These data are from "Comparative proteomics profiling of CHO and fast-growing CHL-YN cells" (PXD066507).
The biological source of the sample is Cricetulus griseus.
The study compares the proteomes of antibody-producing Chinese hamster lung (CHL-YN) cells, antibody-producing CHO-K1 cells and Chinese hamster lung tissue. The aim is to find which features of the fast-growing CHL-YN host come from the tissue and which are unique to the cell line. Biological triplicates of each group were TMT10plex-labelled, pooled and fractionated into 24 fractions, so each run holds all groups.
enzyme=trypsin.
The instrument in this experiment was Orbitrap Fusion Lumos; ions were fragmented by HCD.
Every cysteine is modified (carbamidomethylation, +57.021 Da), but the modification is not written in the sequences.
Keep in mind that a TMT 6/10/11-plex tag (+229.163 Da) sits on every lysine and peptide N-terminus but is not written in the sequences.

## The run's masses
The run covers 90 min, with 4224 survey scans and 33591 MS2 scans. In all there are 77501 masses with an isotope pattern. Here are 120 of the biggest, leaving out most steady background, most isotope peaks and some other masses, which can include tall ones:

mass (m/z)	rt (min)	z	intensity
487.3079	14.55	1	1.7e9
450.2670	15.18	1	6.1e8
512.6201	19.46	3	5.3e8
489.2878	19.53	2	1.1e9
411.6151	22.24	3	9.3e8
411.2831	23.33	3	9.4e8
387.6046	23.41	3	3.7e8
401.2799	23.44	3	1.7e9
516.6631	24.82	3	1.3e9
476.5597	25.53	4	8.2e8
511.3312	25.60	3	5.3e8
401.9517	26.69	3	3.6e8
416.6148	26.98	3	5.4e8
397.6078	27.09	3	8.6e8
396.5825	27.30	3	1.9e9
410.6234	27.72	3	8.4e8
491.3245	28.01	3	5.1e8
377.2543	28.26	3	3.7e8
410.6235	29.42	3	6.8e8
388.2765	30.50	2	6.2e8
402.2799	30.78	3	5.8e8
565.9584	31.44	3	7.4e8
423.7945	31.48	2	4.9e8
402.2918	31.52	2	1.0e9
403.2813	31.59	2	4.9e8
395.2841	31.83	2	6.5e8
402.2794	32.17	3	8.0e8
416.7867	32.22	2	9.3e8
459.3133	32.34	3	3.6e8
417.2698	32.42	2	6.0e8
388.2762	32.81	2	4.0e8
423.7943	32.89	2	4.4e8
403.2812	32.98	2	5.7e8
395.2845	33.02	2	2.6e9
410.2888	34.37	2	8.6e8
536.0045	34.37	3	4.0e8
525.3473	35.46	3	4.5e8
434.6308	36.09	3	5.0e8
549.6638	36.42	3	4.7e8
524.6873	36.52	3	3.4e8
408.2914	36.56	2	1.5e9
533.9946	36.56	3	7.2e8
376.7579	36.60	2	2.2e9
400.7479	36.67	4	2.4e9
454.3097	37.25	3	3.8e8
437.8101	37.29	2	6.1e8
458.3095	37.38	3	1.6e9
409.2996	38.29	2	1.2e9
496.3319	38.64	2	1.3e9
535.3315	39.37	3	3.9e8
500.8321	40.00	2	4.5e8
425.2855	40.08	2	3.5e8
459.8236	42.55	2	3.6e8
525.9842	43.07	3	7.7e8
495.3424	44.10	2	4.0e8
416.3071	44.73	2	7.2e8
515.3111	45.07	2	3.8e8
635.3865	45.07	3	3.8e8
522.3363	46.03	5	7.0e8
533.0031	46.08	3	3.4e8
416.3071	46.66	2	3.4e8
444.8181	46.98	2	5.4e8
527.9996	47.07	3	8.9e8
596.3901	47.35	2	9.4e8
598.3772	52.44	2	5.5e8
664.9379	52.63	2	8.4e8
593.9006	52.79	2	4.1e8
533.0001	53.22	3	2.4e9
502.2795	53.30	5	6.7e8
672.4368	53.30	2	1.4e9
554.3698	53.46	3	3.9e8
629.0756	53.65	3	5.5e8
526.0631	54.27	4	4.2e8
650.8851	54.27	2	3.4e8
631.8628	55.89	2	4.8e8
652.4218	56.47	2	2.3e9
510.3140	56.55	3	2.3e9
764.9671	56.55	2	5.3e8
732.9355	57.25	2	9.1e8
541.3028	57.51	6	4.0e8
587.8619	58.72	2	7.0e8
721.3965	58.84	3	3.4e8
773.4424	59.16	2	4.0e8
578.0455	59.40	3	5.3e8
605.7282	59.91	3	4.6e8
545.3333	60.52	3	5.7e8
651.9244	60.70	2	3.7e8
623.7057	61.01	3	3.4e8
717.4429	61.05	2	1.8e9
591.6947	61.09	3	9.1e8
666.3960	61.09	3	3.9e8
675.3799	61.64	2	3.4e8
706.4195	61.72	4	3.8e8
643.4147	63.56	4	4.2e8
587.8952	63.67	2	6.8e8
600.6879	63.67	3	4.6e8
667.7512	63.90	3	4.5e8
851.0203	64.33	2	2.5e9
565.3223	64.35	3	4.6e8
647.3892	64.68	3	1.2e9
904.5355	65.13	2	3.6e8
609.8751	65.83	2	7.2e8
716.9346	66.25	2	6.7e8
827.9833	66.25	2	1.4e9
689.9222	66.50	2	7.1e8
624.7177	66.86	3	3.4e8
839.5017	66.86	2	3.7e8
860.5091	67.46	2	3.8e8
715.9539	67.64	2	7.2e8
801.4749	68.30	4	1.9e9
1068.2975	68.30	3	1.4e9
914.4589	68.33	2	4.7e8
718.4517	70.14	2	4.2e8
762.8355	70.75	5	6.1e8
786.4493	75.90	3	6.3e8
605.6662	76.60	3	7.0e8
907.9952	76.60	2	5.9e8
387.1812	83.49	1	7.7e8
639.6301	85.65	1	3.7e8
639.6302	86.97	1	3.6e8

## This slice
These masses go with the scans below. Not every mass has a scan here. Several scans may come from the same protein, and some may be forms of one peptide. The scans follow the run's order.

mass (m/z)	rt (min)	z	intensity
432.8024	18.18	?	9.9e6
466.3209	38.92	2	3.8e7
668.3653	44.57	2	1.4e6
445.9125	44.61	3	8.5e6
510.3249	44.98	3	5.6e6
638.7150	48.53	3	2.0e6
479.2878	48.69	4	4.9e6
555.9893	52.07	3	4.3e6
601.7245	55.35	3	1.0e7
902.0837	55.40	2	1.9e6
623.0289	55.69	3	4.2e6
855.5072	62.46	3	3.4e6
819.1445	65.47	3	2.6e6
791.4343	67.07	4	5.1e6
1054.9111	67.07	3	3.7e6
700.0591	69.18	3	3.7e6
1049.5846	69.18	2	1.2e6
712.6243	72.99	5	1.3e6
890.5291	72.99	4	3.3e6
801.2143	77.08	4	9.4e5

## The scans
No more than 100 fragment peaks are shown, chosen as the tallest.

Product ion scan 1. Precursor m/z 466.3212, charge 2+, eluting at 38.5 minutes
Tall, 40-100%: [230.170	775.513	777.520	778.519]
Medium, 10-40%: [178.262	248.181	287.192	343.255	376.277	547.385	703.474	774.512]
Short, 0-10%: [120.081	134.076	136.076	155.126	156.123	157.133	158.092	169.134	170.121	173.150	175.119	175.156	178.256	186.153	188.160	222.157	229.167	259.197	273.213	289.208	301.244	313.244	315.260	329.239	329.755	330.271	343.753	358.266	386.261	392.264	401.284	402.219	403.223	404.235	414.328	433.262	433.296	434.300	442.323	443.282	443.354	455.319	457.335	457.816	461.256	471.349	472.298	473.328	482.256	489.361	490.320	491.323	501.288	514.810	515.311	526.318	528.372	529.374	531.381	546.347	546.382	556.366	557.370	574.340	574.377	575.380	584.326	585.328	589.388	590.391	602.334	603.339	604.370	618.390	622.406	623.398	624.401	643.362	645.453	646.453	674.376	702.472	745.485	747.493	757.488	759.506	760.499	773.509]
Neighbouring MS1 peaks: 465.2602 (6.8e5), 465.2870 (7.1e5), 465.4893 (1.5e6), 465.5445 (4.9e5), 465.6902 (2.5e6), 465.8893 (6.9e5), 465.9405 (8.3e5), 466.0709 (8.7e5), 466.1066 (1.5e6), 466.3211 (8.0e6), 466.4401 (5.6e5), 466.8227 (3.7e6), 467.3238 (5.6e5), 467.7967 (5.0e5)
Interpreted peaks: no ion series assigned
Putative IDs: unidentified

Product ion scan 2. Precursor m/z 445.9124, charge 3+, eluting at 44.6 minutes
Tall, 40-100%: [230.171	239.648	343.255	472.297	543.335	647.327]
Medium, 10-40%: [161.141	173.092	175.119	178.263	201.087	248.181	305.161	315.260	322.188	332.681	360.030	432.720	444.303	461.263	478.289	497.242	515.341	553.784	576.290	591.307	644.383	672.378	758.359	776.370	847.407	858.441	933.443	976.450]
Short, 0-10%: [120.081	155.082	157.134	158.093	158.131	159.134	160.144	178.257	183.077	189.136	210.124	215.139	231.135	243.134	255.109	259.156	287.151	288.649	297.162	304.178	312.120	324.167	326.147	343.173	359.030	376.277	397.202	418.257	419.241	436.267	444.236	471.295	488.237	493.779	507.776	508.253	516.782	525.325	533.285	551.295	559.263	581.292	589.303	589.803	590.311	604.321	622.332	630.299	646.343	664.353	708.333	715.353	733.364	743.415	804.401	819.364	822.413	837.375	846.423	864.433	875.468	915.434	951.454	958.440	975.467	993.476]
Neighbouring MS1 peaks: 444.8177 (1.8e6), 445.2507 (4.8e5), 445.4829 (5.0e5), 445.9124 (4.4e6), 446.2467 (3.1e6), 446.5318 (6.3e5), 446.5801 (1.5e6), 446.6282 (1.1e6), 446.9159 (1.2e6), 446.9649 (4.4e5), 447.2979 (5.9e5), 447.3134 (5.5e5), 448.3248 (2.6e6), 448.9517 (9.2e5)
Interpreted peaks: 120.08 -> immonium F, 158.09 -> y1-NH3, 173.09 -> int EA-CO, 175.12 -> y1, 183.08 -> int EA-H2O, 201.09 -> int EA, 230.17 -> whole tag, 231.14 -> y3-NH3++, 239.65 -> y3++, 288.65 -> y4-NH3++, 297.16 -> y4++, 304.18 -> y2-H2O, 305.16 -> y2-NH3, 315.26 -> a1, 322.19 -> y2, 324.17 -> y5-NH3++, 332.68 -> y5++, 343.17 -> int ADR, 343.26 -> b1, 397.20 -> y6++, 432.72 -> y7++, 444.30 -> a2, 461.26 -> y3-NH3, 472.30 -> b2, 478.29 -> y3, 488.24 -> y8-H2O++, 497.24 -> y8++, 507.78 -> b7++, 515.34 -> a3, 525.33 -> b3-H2O, 543.34 -> b3, 576.29 -> y4-NH3, 644.38 -> a4, 646.34 -> y5-H2O, 647.33 -> y5-NH3, 664.35 -> y5, 672.38 -> b4, 743.42 -> b5, 776.37 -> y6-NH3, 846.42 -> y7-H2O, 847.41 -> y7-NH3, 858.44 -> b6, 864.43 -> y7, 975.47 -> y8-H2O, 976.45 -> y8-NH3, 993.48 -> y8
Putative IDs:
1. LEAEADRFR | 99%

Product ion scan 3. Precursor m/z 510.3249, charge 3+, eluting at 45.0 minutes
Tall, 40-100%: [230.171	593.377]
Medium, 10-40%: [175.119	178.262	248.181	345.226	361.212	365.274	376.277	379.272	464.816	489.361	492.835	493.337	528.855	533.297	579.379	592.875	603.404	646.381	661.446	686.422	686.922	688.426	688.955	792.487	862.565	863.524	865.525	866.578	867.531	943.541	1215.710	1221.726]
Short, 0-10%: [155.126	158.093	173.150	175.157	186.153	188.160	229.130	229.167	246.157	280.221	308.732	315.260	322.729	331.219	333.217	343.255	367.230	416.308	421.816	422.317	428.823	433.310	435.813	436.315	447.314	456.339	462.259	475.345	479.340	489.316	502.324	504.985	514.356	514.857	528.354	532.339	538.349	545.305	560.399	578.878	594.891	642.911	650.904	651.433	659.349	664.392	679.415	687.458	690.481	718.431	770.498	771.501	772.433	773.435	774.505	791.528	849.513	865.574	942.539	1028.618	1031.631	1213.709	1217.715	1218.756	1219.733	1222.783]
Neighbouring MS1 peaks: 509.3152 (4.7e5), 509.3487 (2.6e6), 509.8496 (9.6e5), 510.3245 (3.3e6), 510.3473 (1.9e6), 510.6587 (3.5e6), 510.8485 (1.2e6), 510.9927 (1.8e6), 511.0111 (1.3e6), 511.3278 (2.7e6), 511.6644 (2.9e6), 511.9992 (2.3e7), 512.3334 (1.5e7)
Interpreted peaks: 158.09 -> y1-NH3, 175.12 -> y1, 229.13 -> y2-NH3, 230.17 -> whole tag, 246.16 -> y2, 322.73 -> b2++, 345.23 -> y3, 379.27 -> b3++, 435.81 -> b4++, 492.84 -> b5++, 528.35 -> b6++, 545.31 -> y5, 592.88 -> b7++, 659.35 -> y6, 772.43 -> y7, 942.54 -> y9
Putative IDs:
1. KGLLNAEVAR | 90%

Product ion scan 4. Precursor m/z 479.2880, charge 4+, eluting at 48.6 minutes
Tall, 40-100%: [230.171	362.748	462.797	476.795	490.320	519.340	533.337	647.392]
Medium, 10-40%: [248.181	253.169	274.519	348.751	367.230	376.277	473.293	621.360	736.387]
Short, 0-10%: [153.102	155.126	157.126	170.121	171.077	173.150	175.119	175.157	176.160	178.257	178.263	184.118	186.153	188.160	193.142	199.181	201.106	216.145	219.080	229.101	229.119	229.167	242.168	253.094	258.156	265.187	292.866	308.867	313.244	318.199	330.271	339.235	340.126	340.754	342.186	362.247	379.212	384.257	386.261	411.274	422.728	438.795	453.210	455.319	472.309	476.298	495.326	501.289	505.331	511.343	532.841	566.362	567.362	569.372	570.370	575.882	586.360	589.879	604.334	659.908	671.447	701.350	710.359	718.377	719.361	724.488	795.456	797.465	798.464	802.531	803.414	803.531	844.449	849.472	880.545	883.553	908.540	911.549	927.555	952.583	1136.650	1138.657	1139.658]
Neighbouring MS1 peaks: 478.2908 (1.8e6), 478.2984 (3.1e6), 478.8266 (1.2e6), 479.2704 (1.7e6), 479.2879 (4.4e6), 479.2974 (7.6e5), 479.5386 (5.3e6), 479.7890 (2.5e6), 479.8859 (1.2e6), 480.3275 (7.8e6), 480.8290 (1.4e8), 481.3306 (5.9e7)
Interpreted peaks: 184.12 -> b1++, 201.11 -> int PM-CO, 229.10 -> int PM, 229.12 -> int ID, 230.17 -> whole tag, 242.17 -> b2+++, 274.52 -> b3+++, 318.20 -> b4+++, 339.24 -> a1, 342.19 -> int PML, 362.75 -> b2++, 367.23 -> b1, 376.28 -> y1, 411.27 -> b3++, 455.32 -> int KP, 472.31 -> y2-H2O, 473.29 -> y2-NH3, 476.80 -> b4++, 490.32 -> y2, 533.34 -> b5++, 586.36 -> int KPM, 589.88 -> b6++, 604.33 -> y3-NH3, 621.36 -> y3, 647.39 -> b7++, 718.38 -> y4-H2O, 719.36 -> y4-NH3, 724.49 -> b2, 736.39 -> y4, 803.53 -> b3-H2O, 849.47 -> y5, 952.58 -> b4
Putative IDs:
1. HKPMLIDMNK | 99%

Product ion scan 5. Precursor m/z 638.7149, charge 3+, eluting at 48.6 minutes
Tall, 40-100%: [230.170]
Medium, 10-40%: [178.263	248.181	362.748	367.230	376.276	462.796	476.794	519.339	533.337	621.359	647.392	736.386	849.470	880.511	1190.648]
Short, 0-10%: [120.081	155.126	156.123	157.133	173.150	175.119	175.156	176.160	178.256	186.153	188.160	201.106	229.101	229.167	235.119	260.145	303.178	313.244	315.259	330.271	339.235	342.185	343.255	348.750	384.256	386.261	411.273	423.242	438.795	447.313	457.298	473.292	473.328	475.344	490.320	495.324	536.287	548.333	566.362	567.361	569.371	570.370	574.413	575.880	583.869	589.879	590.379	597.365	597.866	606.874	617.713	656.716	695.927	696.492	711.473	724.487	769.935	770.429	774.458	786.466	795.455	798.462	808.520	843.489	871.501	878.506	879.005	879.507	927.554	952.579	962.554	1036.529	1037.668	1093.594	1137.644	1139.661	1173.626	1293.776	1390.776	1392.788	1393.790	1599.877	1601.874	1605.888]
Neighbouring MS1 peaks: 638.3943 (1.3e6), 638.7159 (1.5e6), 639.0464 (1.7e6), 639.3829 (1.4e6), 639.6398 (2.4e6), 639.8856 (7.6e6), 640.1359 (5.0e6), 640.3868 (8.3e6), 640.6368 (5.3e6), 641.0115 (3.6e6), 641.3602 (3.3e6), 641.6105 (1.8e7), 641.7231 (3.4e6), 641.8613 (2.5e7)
Same neutral mass as scan 4, in a different charge state and at about the same time. Recurring here: scan 4's b5++, b6++, b7++, y1, y2, y3, y4 and y5.
Interpreted peaks: 230.17 -> whole tag, 339.24 -> a1, 342.19 -> int PML, 362.75 -> b2++, 367.23 -> b1, 376.28 -> y1, 411.27 -> b3++, 473.29 -> y2-NH3, 476.79 -> b4++, 490.32 -> y2, 533.34 -> b5++, 589.88 -> b6++, 590.38 -> b6++ M+1, 621.36 -> y3, 647.39 -> b7++, 696.49 -> a2, 724.49 -> b2, 736.39 -> y4, 769.94 -> b9++, 774.46 -> y9++, 849.47 -> y5, 952.58 -> b4, 962.55 -> y6, 1093.59 -> y7, 1173.63 -> y8-NH3, 1190.65 -> y8, 1293.78 -> b7
Putative IDs:
1. HKPMLIDMNK | 99%

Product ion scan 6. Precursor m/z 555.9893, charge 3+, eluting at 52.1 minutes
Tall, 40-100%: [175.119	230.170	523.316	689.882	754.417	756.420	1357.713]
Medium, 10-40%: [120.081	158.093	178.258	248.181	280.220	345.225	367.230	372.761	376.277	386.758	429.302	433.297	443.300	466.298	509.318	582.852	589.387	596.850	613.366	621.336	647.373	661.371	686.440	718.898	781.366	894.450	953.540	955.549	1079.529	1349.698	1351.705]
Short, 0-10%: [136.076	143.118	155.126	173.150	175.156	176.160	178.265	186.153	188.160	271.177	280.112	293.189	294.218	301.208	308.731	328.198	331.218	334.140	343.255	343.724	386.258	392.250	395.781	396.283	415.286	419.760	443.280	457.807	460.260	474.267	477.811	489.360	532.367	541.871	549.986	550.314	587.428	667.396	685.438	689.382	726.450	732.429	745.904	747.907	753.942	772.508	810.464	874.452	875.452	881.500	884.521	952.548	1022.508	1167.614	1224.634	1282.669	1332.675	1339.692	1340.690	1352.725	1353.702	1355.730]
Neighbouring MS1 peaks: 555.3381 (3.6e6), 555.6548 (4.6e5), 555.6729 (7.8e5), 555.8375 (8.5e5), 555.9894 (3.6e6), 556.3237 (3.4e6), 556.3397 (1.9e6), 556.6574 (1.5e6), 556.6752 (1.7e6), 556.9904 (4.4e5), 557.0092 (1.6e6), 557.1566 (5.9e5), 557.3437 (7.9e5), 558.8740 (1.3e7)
Interpreted peaks: 120.08 -> immonium F, 158.09 -> y1-NH3, 175.12 -> y1, 230.17 -> whole tag, 271.18 -> y2-NH3, 294.22 -> b1++, 328.20 -> y3-NH3, 334.14 -> int FEG, 345.23 -> y3, 386.76 -> b3++, 443.30 -> b4++, 474.27 -> y4, 523.32 -> b5++, 549.99 -> p-H2O+++, 550.31 -> p-NH3+++, 587.43 -> b1, 596.85 -> b6++, 621.34 -> y5, 661.37 -> b7++, 689.88 -> b8++, 772.51 -> b3, 781.37 -> y6, 894.45 -> y7, 1022.51 -> y8, 1079.53 -> y9
Putative IDs:
1. KGQLCFEGLR | 99%
Likely co-fragmented peptide: HVFLTGPPGVGK (3+), giving 376.28 -> y1, 433.30 -> y2, 466.30 -> b2, 532.37 -> y3, 589.39 -> y4, 613.37 -> b3, 686.44 -> y5, 726.45 -> b4, 884.52 -> b6

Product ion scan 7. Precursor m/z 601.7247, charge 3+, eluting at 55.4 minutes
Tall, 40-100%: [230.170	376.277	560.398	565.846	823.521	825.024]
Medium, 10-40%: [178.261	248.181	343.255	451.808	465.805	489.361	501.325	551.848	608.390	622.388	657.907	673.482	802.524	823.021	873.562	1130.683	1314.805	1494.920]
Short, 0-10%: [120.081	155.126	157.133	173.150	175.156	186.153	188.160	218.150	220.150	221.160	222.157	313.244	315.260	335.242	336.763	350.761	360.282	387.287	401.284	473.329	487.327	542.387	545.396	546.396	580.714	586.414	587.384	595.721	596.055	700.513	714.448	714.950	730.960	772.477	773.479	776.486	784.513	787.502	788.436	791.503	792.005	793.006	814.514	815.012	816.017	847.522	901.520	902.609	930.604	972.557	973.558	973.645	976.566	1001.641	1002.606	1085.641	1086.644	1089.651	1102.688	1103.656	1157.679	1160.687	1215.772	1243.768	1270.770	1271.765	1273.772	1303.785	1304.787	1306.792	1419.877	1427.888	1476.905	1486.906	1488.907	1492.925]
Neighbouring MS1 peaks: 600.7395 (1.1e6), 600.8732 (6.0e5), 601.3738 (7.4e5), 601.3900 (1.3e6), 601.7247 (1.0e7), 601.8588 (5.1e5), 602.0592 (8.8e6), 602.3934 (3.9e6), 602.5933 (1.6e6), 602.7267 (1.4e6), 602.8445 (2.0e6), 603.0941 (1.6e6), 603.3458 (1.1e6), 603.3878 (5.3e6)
Interpreted peaks: 230.17 -> whole tag, 315.26 -> a1, 343.26 -> b1, 350.76 -> b2++, 376.28 -> y1, 401.28 -> b3++, 465.81 -> b4++, 489.36 -> y2, 501.33 -> b5++, 542.39 -> y3-H2O, 560.40 -> y3, 565.85 -> b6++, 595.72 -> p-H2O+++, 596.06 -> p-NH3+++, 622.39 -> b7++, 657.91 -> b8++, 673.48 -> y4, 700.51 -> b2, 714.45 -> b9++, 714.95 -> b9++ M+1, 730.96 -> y9++, 784.51 -> y5-H2O, 802.52 -> y5, 873.56 -> y6, 902.61 -> a4, 930.60 -> b4, 973.65 -> a5, 1001.64 -> b5, 1002.61 -> y7, 1085.64 -> y8-H2O, 1086.64 -> y8-H2O M+1, 1102.69 -> a6, 1103.66 -> y8, 1130.68 -> b6, 1215.77 -> a7, 1243.77 -> b7, 1314.81 -> b8, 1427.89 -> b9
Putative IDs:
1. LKTEAEIALK | 99%

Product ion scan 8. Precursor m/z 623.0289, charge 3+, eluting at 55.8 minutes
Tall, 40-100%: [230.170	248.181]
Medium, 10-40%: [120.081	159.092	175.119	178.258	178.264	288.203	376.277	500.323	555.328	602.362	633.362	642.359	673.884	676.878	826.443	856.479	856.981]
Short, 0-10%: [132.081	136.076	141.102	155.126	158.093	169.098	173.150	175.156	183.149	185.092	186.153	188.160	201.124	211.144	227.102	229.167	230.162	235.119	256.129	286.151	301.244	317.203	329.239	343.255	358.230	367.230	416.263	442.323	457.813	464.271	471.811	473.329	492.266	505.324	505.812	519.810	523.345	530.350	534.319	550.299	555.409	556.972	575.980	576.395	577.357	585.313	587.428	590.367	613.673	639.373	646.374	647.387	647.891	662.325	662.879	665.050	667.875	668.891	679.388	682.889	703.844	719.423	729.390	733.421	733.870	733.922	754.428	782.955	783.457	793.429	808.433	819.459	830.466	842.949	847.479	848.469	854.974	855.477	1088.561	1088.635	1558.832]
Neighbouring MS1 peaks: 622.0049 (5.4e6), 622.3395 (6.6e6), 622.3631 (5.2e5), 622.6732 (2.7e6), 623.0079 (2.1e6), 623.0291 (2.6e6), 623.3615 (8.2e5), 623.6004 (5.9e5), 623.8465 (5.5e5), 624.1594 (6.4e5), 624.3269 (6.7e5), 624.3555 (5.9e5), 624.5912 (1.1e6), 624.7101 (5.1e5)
Interpreted peaks: 120.08 -> immonium F, 158.09 -> y1-NH3, 175.12 -> y1, 230.17 -> whole tag, 286.15 -> y2-NH3, 317.20 -> b1, 464.27 -> b2, 577.36 -> b3, 602.36 -> y5, 633.36 -> b7++, 646.37 -> b4-H2O, 667.88 -> b8-H2O++, 676.88 -> b8++, 733.42 -> b9++, 733.92 -> b9++ M+1, 782.96 -> b10++, 783.46 -> b10++ M+1, 793.43 -> b5
Putative IDs:
1. SFLSEKDSLVQR | 99%

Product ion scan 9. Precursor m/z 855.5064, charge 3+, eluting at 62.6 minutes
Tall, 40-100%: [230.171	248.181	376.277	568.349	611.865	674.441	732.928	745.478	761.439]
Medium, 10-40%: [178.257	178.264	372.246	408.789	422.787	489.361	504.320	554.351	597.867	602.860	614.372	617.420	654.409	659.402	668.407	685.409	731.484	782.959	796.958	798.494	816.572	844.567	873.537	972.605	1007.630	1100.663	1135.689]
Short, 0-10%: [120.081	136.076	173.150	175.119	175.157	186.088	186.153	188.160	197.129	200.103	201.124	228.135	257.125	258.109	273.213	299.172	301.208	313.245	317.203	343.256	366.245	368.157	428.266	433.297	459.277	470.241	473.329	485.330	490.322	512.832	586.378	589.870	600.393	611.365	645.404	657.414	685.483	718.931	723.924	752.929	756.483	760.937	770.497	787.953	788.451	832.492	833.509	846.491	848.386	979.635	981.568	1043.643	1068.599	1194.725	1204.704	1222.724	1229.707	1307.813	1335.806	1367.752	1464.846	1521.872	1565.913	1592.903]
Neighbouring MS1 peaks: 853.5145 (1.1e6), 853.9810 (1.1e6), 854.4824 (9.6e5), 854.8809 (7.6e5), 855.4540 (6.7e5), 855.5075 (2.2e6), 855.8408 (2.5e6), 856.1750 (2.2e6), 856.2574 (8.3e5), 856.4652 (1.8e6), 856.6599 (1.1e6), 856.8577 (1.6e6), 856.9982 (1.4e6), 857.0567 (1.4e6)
Interpreted peaks: 136.08 -> immonium Y, 186.09 -> int GQ, 200.10 -> int QA, 201.12 -> int SL, 228.14 -> int VQ, 230.17 -> whole tag, 257.13 -> int QAG, 258.11 -> int EGA, 299.17 -> int AVQ, 317.20 -> b1, 366.25 -> b3++, 376.28 -> y1, 422.79 -> b4++, 489.36 -> y2, 504.32 -> b5++, 568.35 -> b6++, 600.39 -> y3-NH3, 602.86 -> b7-H2O++, 611.87 -> b7++, 617.42 -> y3, 657.41 -> y4-NH3, 659.40 -> b8-H2O++, 668.41 -> b8++, 674.44 -> y4, 723.92 -> b9-H2O++, 731.48 -> b3, 732.93 -> b9++, 745.48 -> y5, 752.93 -> b10-NH3++, 761.44 -> b10++, 787.95 -> b11-H2O++, 788.45 -> b11-NH3++, 796.96 -> b11++, 816.57 -> a4, 844.57 -> b4, 846.49 -> b12++, 873.54 -> y6, 972.61 -> y7, 979.64 -> a5, 1007.63 -> b5, 1043.64 -> y8, 1100.66 -> y9, 1135.69 -> b6, 1194.73 -> a7, 1204.70 -> b7-H2O, 1222.72 -> b7, 1229.71 -> y10, 1307.81 -> a8, 1335.81 -> b8, 1464.85 -> b9, 1521.87 -> b10, 1592.90 -> b11
Putative IDs:
1. SKGIYQSLEGAVQAGQLK | 99%

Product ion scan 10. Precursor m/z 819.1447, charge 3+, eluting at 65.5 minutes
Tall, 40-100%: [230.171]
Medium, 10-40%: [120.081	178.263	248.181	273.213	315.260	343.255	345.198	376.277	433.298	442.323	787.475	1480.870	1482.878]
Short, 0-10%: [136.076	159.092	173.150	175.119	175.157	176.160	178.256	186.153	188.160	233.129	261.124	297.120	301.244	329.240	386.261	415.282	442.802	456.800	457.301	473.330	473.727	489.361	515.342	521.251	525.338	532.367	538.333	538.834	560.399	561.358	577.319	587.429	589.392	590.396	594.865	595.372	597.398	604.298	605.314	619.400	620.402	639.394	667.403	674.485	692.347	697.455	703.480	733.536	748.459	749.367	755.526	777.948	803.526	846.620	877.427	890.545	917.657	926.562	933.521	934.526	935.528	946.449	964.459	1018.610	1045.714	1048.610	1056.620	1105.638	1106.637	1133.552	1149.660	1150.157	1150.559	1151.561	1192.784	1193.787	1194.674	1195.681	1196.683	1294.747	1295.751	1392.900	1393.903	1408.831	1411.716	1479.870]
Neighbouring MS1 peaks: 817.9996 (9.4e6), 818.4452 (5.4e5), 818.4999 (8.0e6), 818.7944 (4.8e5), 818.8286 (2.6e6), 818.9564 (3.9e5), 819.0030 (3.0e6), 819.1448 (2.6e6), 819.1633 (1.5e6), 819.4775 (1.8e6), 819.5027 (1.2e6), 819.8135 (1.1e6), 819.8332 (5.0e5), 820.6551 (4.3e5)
Interpreted peaks: 120.08 -> immonium F, 136.08 -> immonium Y, 230.17 -> whole tag, 345.20 -> b1, 376.28 -> y1, 577.32 -> a3, 605.31 -> b3, 692.35 -> b4, 733.54 -> y2, 749.37 -> b5, 846.62 -> y3, 877.43 -> b6, 917.66 -> y4, 946.45 -> b7-H2O, 964.46 -> b7, 1045.71 -> y5, 1150.56 -> b9, 1151.56 -> b9 M+1, 1192.78 -> y6, 1193.79 -> y6 M+1, 1392.90 -> y8, 1393.90 -> y8 M+1
Putative IDs:
1. DPYSGQSVSLFQALKK | 99%
Likely co-fragmented peptide: LVFLGEQSVGK (2+), giving 433.30 -> y2, 442.32 -> b2, 532.37 -> y3, 589.39 -> b3, 619.40 -> y4, 933.52 -> y7

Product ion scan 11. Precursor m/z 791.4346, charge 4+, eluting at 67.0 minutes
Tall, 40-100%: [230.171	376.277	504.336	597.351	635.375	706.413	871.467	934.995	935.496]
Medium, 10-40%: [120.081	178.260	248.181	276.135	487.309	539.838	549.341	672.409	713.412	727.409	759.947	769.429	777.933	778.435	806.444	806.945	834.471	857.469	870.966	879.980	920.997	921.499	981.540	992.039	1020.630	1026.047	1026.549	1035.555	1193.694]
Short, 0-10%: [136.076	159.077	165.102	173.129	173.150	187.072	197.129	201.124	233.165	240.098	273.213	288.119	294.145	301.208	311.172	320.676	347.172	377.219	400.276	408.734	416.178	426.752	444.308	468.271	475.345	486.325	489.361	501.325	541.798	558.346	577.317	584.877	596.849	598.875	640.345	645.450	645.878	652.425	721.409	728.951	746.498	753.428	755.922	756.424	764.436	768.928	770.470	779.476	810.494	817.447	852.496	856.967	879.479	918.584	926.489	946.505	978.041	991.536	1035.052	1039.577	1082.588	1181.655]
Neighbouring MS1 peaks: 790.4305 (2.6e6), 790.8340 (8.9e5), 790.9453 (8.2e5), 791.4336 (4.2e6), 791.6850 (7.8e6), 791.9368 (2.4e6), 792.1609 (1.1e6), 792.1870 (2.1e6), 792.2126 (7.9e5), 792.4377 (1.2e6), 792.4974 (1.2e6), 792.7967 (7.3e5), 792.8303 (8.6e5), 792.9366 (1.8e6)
Interpreted peaks: 120.08 -> immonium F, 136.08 -> immonium Y, 159.08 -> int TG, 173.13 -> int VT-CO, 187.07 -> int GE, 201.12 -> int VT, 230.17 -> whole tag, 273.21 -> a1, 276.14 -> int FQ, 288.12 -> int TGE, 301.21 -> b1, 347.17 -> int FQA, 376.28 -> y1, 400.28 -> b2, 416.18 -> int TGEQ, 486.33 -> y2-H2O, 487.31 -> y2-NH3, 501.33 -> b3, 504.34 -> y2, 539.84 -> b6++, 558.35 -> b4, 597.35 -> b7++, 635.38 -> y3, 645.88 -> b8++, 706.41 -> y4, 721.41 -> b5, 727.41 -> b9++, 768.93 -> b10-H2O++, 769.43 -> b10-H2O++ M+1, 777.93 -> b10++, 778.44 -> b10++ M+1, 806.44 -> b11++, 806.95 -> b11++ M+1, 817.45 -> y5-NH3, 834.47 -> y5, 870.97 -> b12++, 871.47 -> b12++ M+1, 926.49 -> b13-NH3++, 935.00 -> b13++, 935.50 -> b13++ M+1, 981.54 -> y6, 991.54 -> b14++, 1026.05 -> b15-H2O++, 1026.55 -> b15-H2O++ M+1, 1035.05 -> b15++, 1035.56 -> b15++ M+1, 1082.59 -> b16-H2O++, 1181.66 -> y8, 1193.69 -> b7
Putative IDs:
1. AVTGYKDPYTGEQISLFQAMQK | 99%

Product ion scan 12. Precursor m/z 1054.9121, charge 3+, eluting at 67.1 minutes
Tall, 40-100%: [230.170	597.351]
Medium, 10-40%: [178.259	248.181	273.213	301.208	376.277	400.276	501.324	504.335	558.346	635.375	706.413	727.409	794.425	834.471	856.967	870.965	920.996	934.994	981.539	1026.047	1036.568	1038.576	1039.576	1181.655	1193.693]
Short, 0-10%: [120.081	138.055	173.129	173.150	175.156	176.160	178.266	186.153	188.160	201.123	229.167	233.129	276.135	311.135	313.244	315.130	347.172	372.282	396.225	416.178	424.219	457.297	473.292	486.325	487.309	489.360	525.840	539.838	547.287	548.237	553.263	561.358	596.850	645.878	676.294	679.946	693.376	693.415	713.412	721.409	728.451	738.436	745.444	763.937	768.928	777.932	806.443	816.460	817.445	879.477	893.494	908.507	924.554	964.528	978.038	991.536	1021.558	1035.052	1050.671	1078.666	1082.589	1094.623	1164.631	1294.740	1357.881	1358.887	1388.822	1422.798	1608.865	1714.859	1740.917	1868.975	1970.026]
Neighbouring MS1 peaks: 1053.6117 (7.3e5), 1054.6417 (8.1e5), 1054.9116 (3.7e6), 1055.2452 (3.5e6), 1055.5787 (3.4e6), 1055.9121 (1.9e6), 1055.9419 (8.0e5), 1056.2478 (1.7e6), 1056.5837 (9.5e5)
The same neutral mass as scan 11, in a different charge state and at about the same time. Recurring here: scan 11's b15++, y1, y2, y3, y4, y5, y6 and y8.
Interpreted peaks: 120.08 -> immonium F, 173.13 -> int VT-CO, 201.12 -> int VT, 230.17 -> whole tag, 273.21 -> a1, 276.14 -> int FQ, 301.21 -> b1, 315.13 -> int GEQ, 347.17 -> int FQA, 372.28 -> a2, 376.28 -> y1, 400.28 -> b2, 416.18 -> int TGEQ, 473.29 -> int KD, 486.33 -> y2-H2O, 487.31 -> y2-NH3, 501.32 -> b3, 504.34 -> y2, 539.84 -> b6++, 548.24 -> int PYTGE, 558.35 -> b4, 597.35 -> b7++, 635.38 -> y3, 645.88 -> b8++, 676.29 -> int PYTGEQ, 693.38 -> int GYKD, 693.42 -> a5, 706.41 -> y4, 721.41 -> b5, 727.41 -> b9++, 768.93 -> b10-H2O++, 777.93 -> b10++, 806.44 -> b11++, 817.45 -> y5-NH3, 834.47 -> y5, 870.97 -> b12++, 934.99 -> b13++, 981.54 -> y6, 991.54 -> b14++, 1026.05 -> b15-H2O++, 1035.05 -> b15++, 1050.67 -> a6, 1078.67 -> b6, 1082.59 -> b16-H2O++, 1094.62 -> y7, 1164.63 -> y8-NH3, 1181.66 -> y8, 1193.69 -> b7, 1294.74 -> y9, 1422.80 -> y10, 1608.87 -> y12, 1740.92 -> b12, 1868.98 -> b13, 1970.03 -> y15
Putative IDs:
1. AVTGYKDPYTGEQISLFQAMQK | 99%

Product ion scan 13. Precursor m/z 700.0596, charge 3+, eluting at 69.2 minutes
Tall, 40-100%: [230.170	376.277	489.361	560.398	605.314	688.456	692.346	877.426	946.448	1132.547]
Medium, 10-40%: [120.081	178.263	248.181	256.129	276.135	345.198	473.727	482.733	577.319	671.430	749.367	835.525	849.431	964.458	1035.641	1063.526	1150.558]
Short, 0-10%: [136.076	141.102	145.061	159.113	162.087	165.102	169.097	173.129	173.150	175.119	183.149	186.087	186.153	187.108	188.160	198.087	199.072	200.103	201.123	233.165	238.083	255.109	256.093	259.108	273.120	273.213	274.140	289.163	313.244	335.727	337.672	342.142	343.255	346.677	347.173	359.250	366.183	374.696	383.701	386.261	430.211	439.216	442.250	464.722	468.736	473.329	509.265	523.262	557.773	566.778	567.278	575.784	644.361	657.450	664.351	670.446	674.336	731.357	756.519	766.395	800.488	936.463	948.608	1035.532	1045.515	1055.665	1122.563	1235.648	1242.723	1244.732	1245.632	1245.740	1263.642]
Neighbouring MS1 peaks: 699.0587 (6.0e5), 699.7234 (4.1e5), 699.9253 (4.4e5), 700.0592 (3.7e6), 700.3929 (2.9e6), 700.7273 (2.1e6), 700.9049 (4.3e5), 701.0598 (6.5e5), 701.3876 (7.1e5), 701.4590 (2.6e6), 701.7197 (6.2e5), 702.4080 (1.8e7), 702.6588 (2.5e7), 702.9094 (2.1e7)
Against scan 10, this peptide measures about 357.26 Da lighter. Shared peaks include that scan's b1, b3, b4, b5, b6, b7, b9 and y1. Moved by the same mass: scan 10's y3 to 489.36 (y2 here), y4 to 560.40 (y3 here), y5 to 688.46 (y4 here), y6 to 835.53 (y5 here), y8 to 1035.64 (y7 here).
Interpreted peaks: 120.08 -> immonium F, 136.08 -> immonium Y, 145.06 -> int SG, 159.11 -> int SV-CO, 169.10 -> int SV-H2O, 173.13 -> int SL-CO, 186.09 -> int GQ, 187.11 -> int SV, 200.10 -> int QA, 201.12 -> int SL, 230.17 -> whole tag, 255.11 -> int SGQ-H2O, 256.13 -> int SVS-H2O, 273.12 -> int SGQ, 274.14 -> int SVS, 276.14 -> int FQ, 345.20 -> b1, 347.17 -> int FQA, 359.25 -> y1-NH3, 376.28 -> y1, 442.25 -> b2, 489.36 -> y2, 560.40 -> y3, 577.32 -> a3, 605.31 -> b3, 664.35 -> a4, 670.45 -> y4-H2O, 671.43 -> y4-NH3, 674.34 -> b4-H2O, 688.46 -> y4, 692.35 -> b4, 731.36 -> b5-H2O, 749.37 -> b5, 835.53 -> y5, 849.43 -> a6, 877.43 -> b6, 936.46 -> a7, 946.45 -> b7-H2O, 948.61 -> y6, 964.46 -> b7, 1035.53 -> a8, 1035.64 -> y7, 1045.52 -> b8-H2O, 1063.53 -> b8, 1122.56 -> a9, 1132.55 -> b9-H2O, 1150.56 -> b9, 1235.65 -> a10, 1245.63 -> b10-H2O, 1263.64 -> b10
Putative IDs:
1. DPYSGQSVSLFQALK | 99%

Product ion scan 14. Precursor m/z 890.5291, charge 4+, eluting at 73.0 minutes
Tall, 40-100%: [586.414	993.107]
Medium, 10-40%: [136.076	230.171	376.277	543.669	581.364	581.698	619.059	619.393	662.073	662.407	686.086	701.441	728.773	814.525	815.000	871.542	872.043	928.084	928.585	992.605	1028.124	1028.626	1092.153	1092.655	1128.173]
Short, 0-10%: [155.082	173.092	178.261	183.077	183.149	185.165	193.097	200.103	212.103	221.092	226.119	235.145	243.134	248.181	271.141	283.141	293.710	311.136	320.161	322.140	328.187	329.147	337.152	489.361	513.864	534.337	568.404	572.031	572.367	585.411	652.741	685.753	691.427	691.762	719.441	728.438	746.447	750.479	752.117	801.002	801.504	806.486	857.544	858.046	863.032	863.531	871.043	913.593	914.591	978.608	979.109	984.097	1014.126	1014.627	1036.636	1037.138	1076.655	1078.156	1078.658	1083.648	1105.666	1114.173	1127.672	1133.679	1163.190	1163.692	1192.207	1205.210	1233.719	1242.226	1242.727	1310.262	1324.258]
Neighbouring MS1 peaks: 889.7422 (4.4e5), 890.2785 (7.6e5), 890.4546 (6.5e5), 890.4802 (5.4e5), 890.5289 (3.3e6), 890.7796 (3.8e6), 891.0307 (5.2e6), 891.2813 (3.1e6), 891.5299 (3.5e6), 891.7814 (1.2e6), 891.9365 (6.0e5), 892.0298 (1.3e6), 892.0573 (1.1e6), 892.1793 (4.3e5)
Interpreted peaks: 136.08 -> immonium Y, 155.08 -> int PG, 173.09 -> int TA, 193.10 -> int GY-CO, 200.10 -> int AQ, 221.09 -> int GY, 230.17 -> whole tag, 243.13 -> int EL, 271.14 -> int AQA, 293.71 -> y3++, 311.14 -> int EAQ-H2O, 320.16 -> int TAF, 322.14 -> int TGY, 328.19 -> int VID, 329.15 -> int EAQ, 376.28 -> y1, 489.36 -> y2, 513.86 -> b5++, 543.67 -> b11+++, 568.40 -> y3-H2O, 581.36 -> b12+++, 581.70 -> b12+++ M+1, 586.41 -> y3, 619.06 -> b13+++, 619.39 -> b13+++ M+1, 662.07 -> b14+++, 662.41 -> b14+++ M+1, 685.75 -> b15+++, 686.09 -> b15+++ M+1, 701.44 -> y4, 728.44 -> b16+++, 728.77 -> b16+++ M+1, 750.48 -> b10++, 752.12 -> b17+++, 806.49 -> b11-NH3++, 814.53 -> y5, 815.00 -> b11++, 863.03 -> b12-NH3++, 863.53 -> b12-NH3++ M+1, 871.54 -> b12++, 872.04 -> b12++ M+1, 913.59 -> y6, 928.08 -> b13++, 928.59 -> b13++ M+1, 984.10 -> b14-NH3++, 992.61 -> b14++, 993.11 -> b14++ M+1, 1028.12 -> b15++, 1028.63 -> b15++ M+1, 1076.66 -> y7, 1083.65 -> b16-NH3++, 1092.15 -> b16++, 1092.66 -> b16++ M+1, 1127.67 -> b17++, 1128.17 -> b17++ M+1, 1133.68 -> y8, 1163.19 -> b18++, 1163.69 -> b18++ M+1, 1205.21 -> b19-NH3++, 1233.72 -> b20-NH3++, 1242.23 -> b20++, 1242.73 -> b20++ M+1
Putative IDs:
1. KGIIRPGTAFELLEAQAATGYVIDPIK | 99%

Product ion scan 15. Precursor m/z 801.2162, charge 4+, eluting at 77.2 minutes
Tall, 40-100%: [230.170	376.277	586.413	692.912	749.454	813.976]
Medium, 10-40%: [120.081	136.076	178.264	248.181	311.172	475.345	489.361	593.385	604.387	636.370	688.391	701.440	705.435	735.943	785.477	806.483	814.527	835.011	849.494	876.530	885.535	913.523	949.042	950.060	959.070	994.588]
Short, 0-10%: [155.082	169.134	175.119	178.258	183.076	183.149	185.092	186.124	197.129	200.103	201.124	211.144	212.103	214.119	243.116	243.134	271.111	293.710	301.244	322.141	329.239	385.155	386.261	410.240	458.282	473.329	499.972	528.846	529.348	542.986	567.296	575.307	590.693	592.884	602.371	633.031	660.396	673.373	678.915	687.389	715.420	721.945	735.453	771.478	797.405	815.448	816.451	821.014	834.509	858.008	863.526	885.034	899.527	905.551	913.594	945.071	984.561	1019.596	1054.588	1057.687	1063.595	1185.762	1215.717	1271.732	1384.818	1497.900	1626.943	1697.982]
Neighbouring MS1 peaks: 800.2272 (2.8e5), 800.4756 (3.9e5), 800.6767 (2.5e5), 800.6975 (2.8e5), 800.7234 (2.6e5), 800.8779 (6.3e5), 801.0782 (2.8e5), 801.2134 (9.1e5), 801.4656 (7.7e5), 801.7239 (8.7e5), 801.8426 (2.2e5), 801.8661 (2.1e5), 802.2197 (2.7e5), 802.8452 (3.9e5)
Compared with scan 14, the neutral mass is about 357.25 Da lighter. Recurring here: that scan's y1, y2, y3, y3++, y4, y5 and y6. Shifted by that mass, divided by the ion's charge: scan 14's b11++ to 636.37 (b10++ here), b12++ to 692.91 (b11++ here), b13++ to 749.45 (b12++ here), b14++ to 813.98 (b13++ here), b15++ to 849.49 (b14++ here).
Interpreted peaks: 120.08 -> immonium F, 136.08 -> immonium Y, 155.08 -> int PG, 183.15 -> int PI-CO, 200.10 -> int AQ, 211.14 -> int PI, 230.17 -> whole tag, 243.13 -> int EL, 293.71 -> y3++, 322.14 -> int TGY, 376.28 -> y1, 489.36 -> y2, 586.41 -> y3, 636.37 -> b10++, 692.91 -> b11++, 701.44 -> y4, 749.45 -> b12++, 813.98 -> b13++, 814.53 -> y5, 849.49 -> b14++, 913.52 -> b15++, 913.59 -> y6, 949.04 -> b16++, 984.56 -> b17++, 1054.59 -> b19-H2O++, 1063.60 -> b19++, 1271.73 -> b10, 1384.82 -> b11, 1497.90 -> b12, 1626.94 -> b13, 1697.98 -> b14
Putative IDs:
1. GIIRPGTAFELLEAQAATGYVIDPIK | 99%

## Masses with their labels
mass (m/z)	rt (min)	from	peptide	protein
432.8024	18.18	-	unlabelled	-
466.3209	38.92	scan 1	unlabelled	-
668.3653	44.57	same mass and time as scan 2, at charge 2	LEAEADRFR	Plectin (A0A9J7JF18)
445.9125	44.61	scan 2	LEAEADRFR	Plectin (A0A9J7JF18)
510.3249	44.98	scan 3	KGLLNAEVAR	Plectin (A0A9J7JF18)
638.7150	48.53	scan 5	HKPMLIDMNK	Plectin (A0A9J7JF18)
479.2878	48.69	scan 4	HKPMLIDMNK	Plectin (A0A9J7JF18)
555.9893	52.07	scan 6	KGQLCFEGLR	Plectin (A0A9J7JF18)
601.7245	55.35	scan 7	LKTEAEIALK	Plectin (A0A9J7JF18)
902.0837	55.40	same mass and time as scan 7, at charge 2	LKTEAEIALK	Plectin (A0A9J7JF18)
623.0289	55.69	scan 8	SFLSEKDSLVQR	Plectin (A0A9J7JF18)
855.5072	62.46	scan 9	SKGIYQSLEGAVQAGQLK	Plectin (A0A9J7JF18)
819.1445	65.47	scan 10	DPYSGQSVSLFQALKK	Plectin (A0A9J7JF18)
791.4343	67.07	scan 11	AVTGYKDPYTGEQISLFQAMQK	Plectin (A0A9J7JF18)
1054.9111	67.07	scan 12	AVTGYKDPYTGEQISLFQAMQK	Plectin (A0A9J7JF18)
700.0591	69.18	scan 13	DPYSGQSVSLFQALK	Plectin (A0A9J7JF18)
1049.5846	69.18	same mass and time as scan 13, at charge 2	DPYSGQSVSLFQALK	Plectin (A0A9J7JF18)
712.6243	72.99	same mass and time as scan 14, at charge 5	KGIIRPGTAFELLEAQAATGYVIDPIK	Plectin (A0A9J7JF18)
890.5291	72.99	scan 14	KGIIRPGTAFELLEAQAATGYVIDPIK	Plectin (A0A9J7JF18)
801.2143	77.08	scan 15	GIIRPGTAFELLEAQAATGYVIDPIK	Plectin (A0A9J7JF18)

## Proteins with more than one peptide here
- Scans 2, 3, 4, 5, 6, 7, 8, 9, 10, 11, 12, 13, 14 and 15: 12 peptides of Plectin (LOC113834516, A0A9J7JF18). These scans cover residues 343-352, 482-499, 1929-1937, 1988-1997, 2634-2645, 2913-2934, 3109-3118, 3247-3262, 3852-3861 and 4095-4121 of its 4687 residues.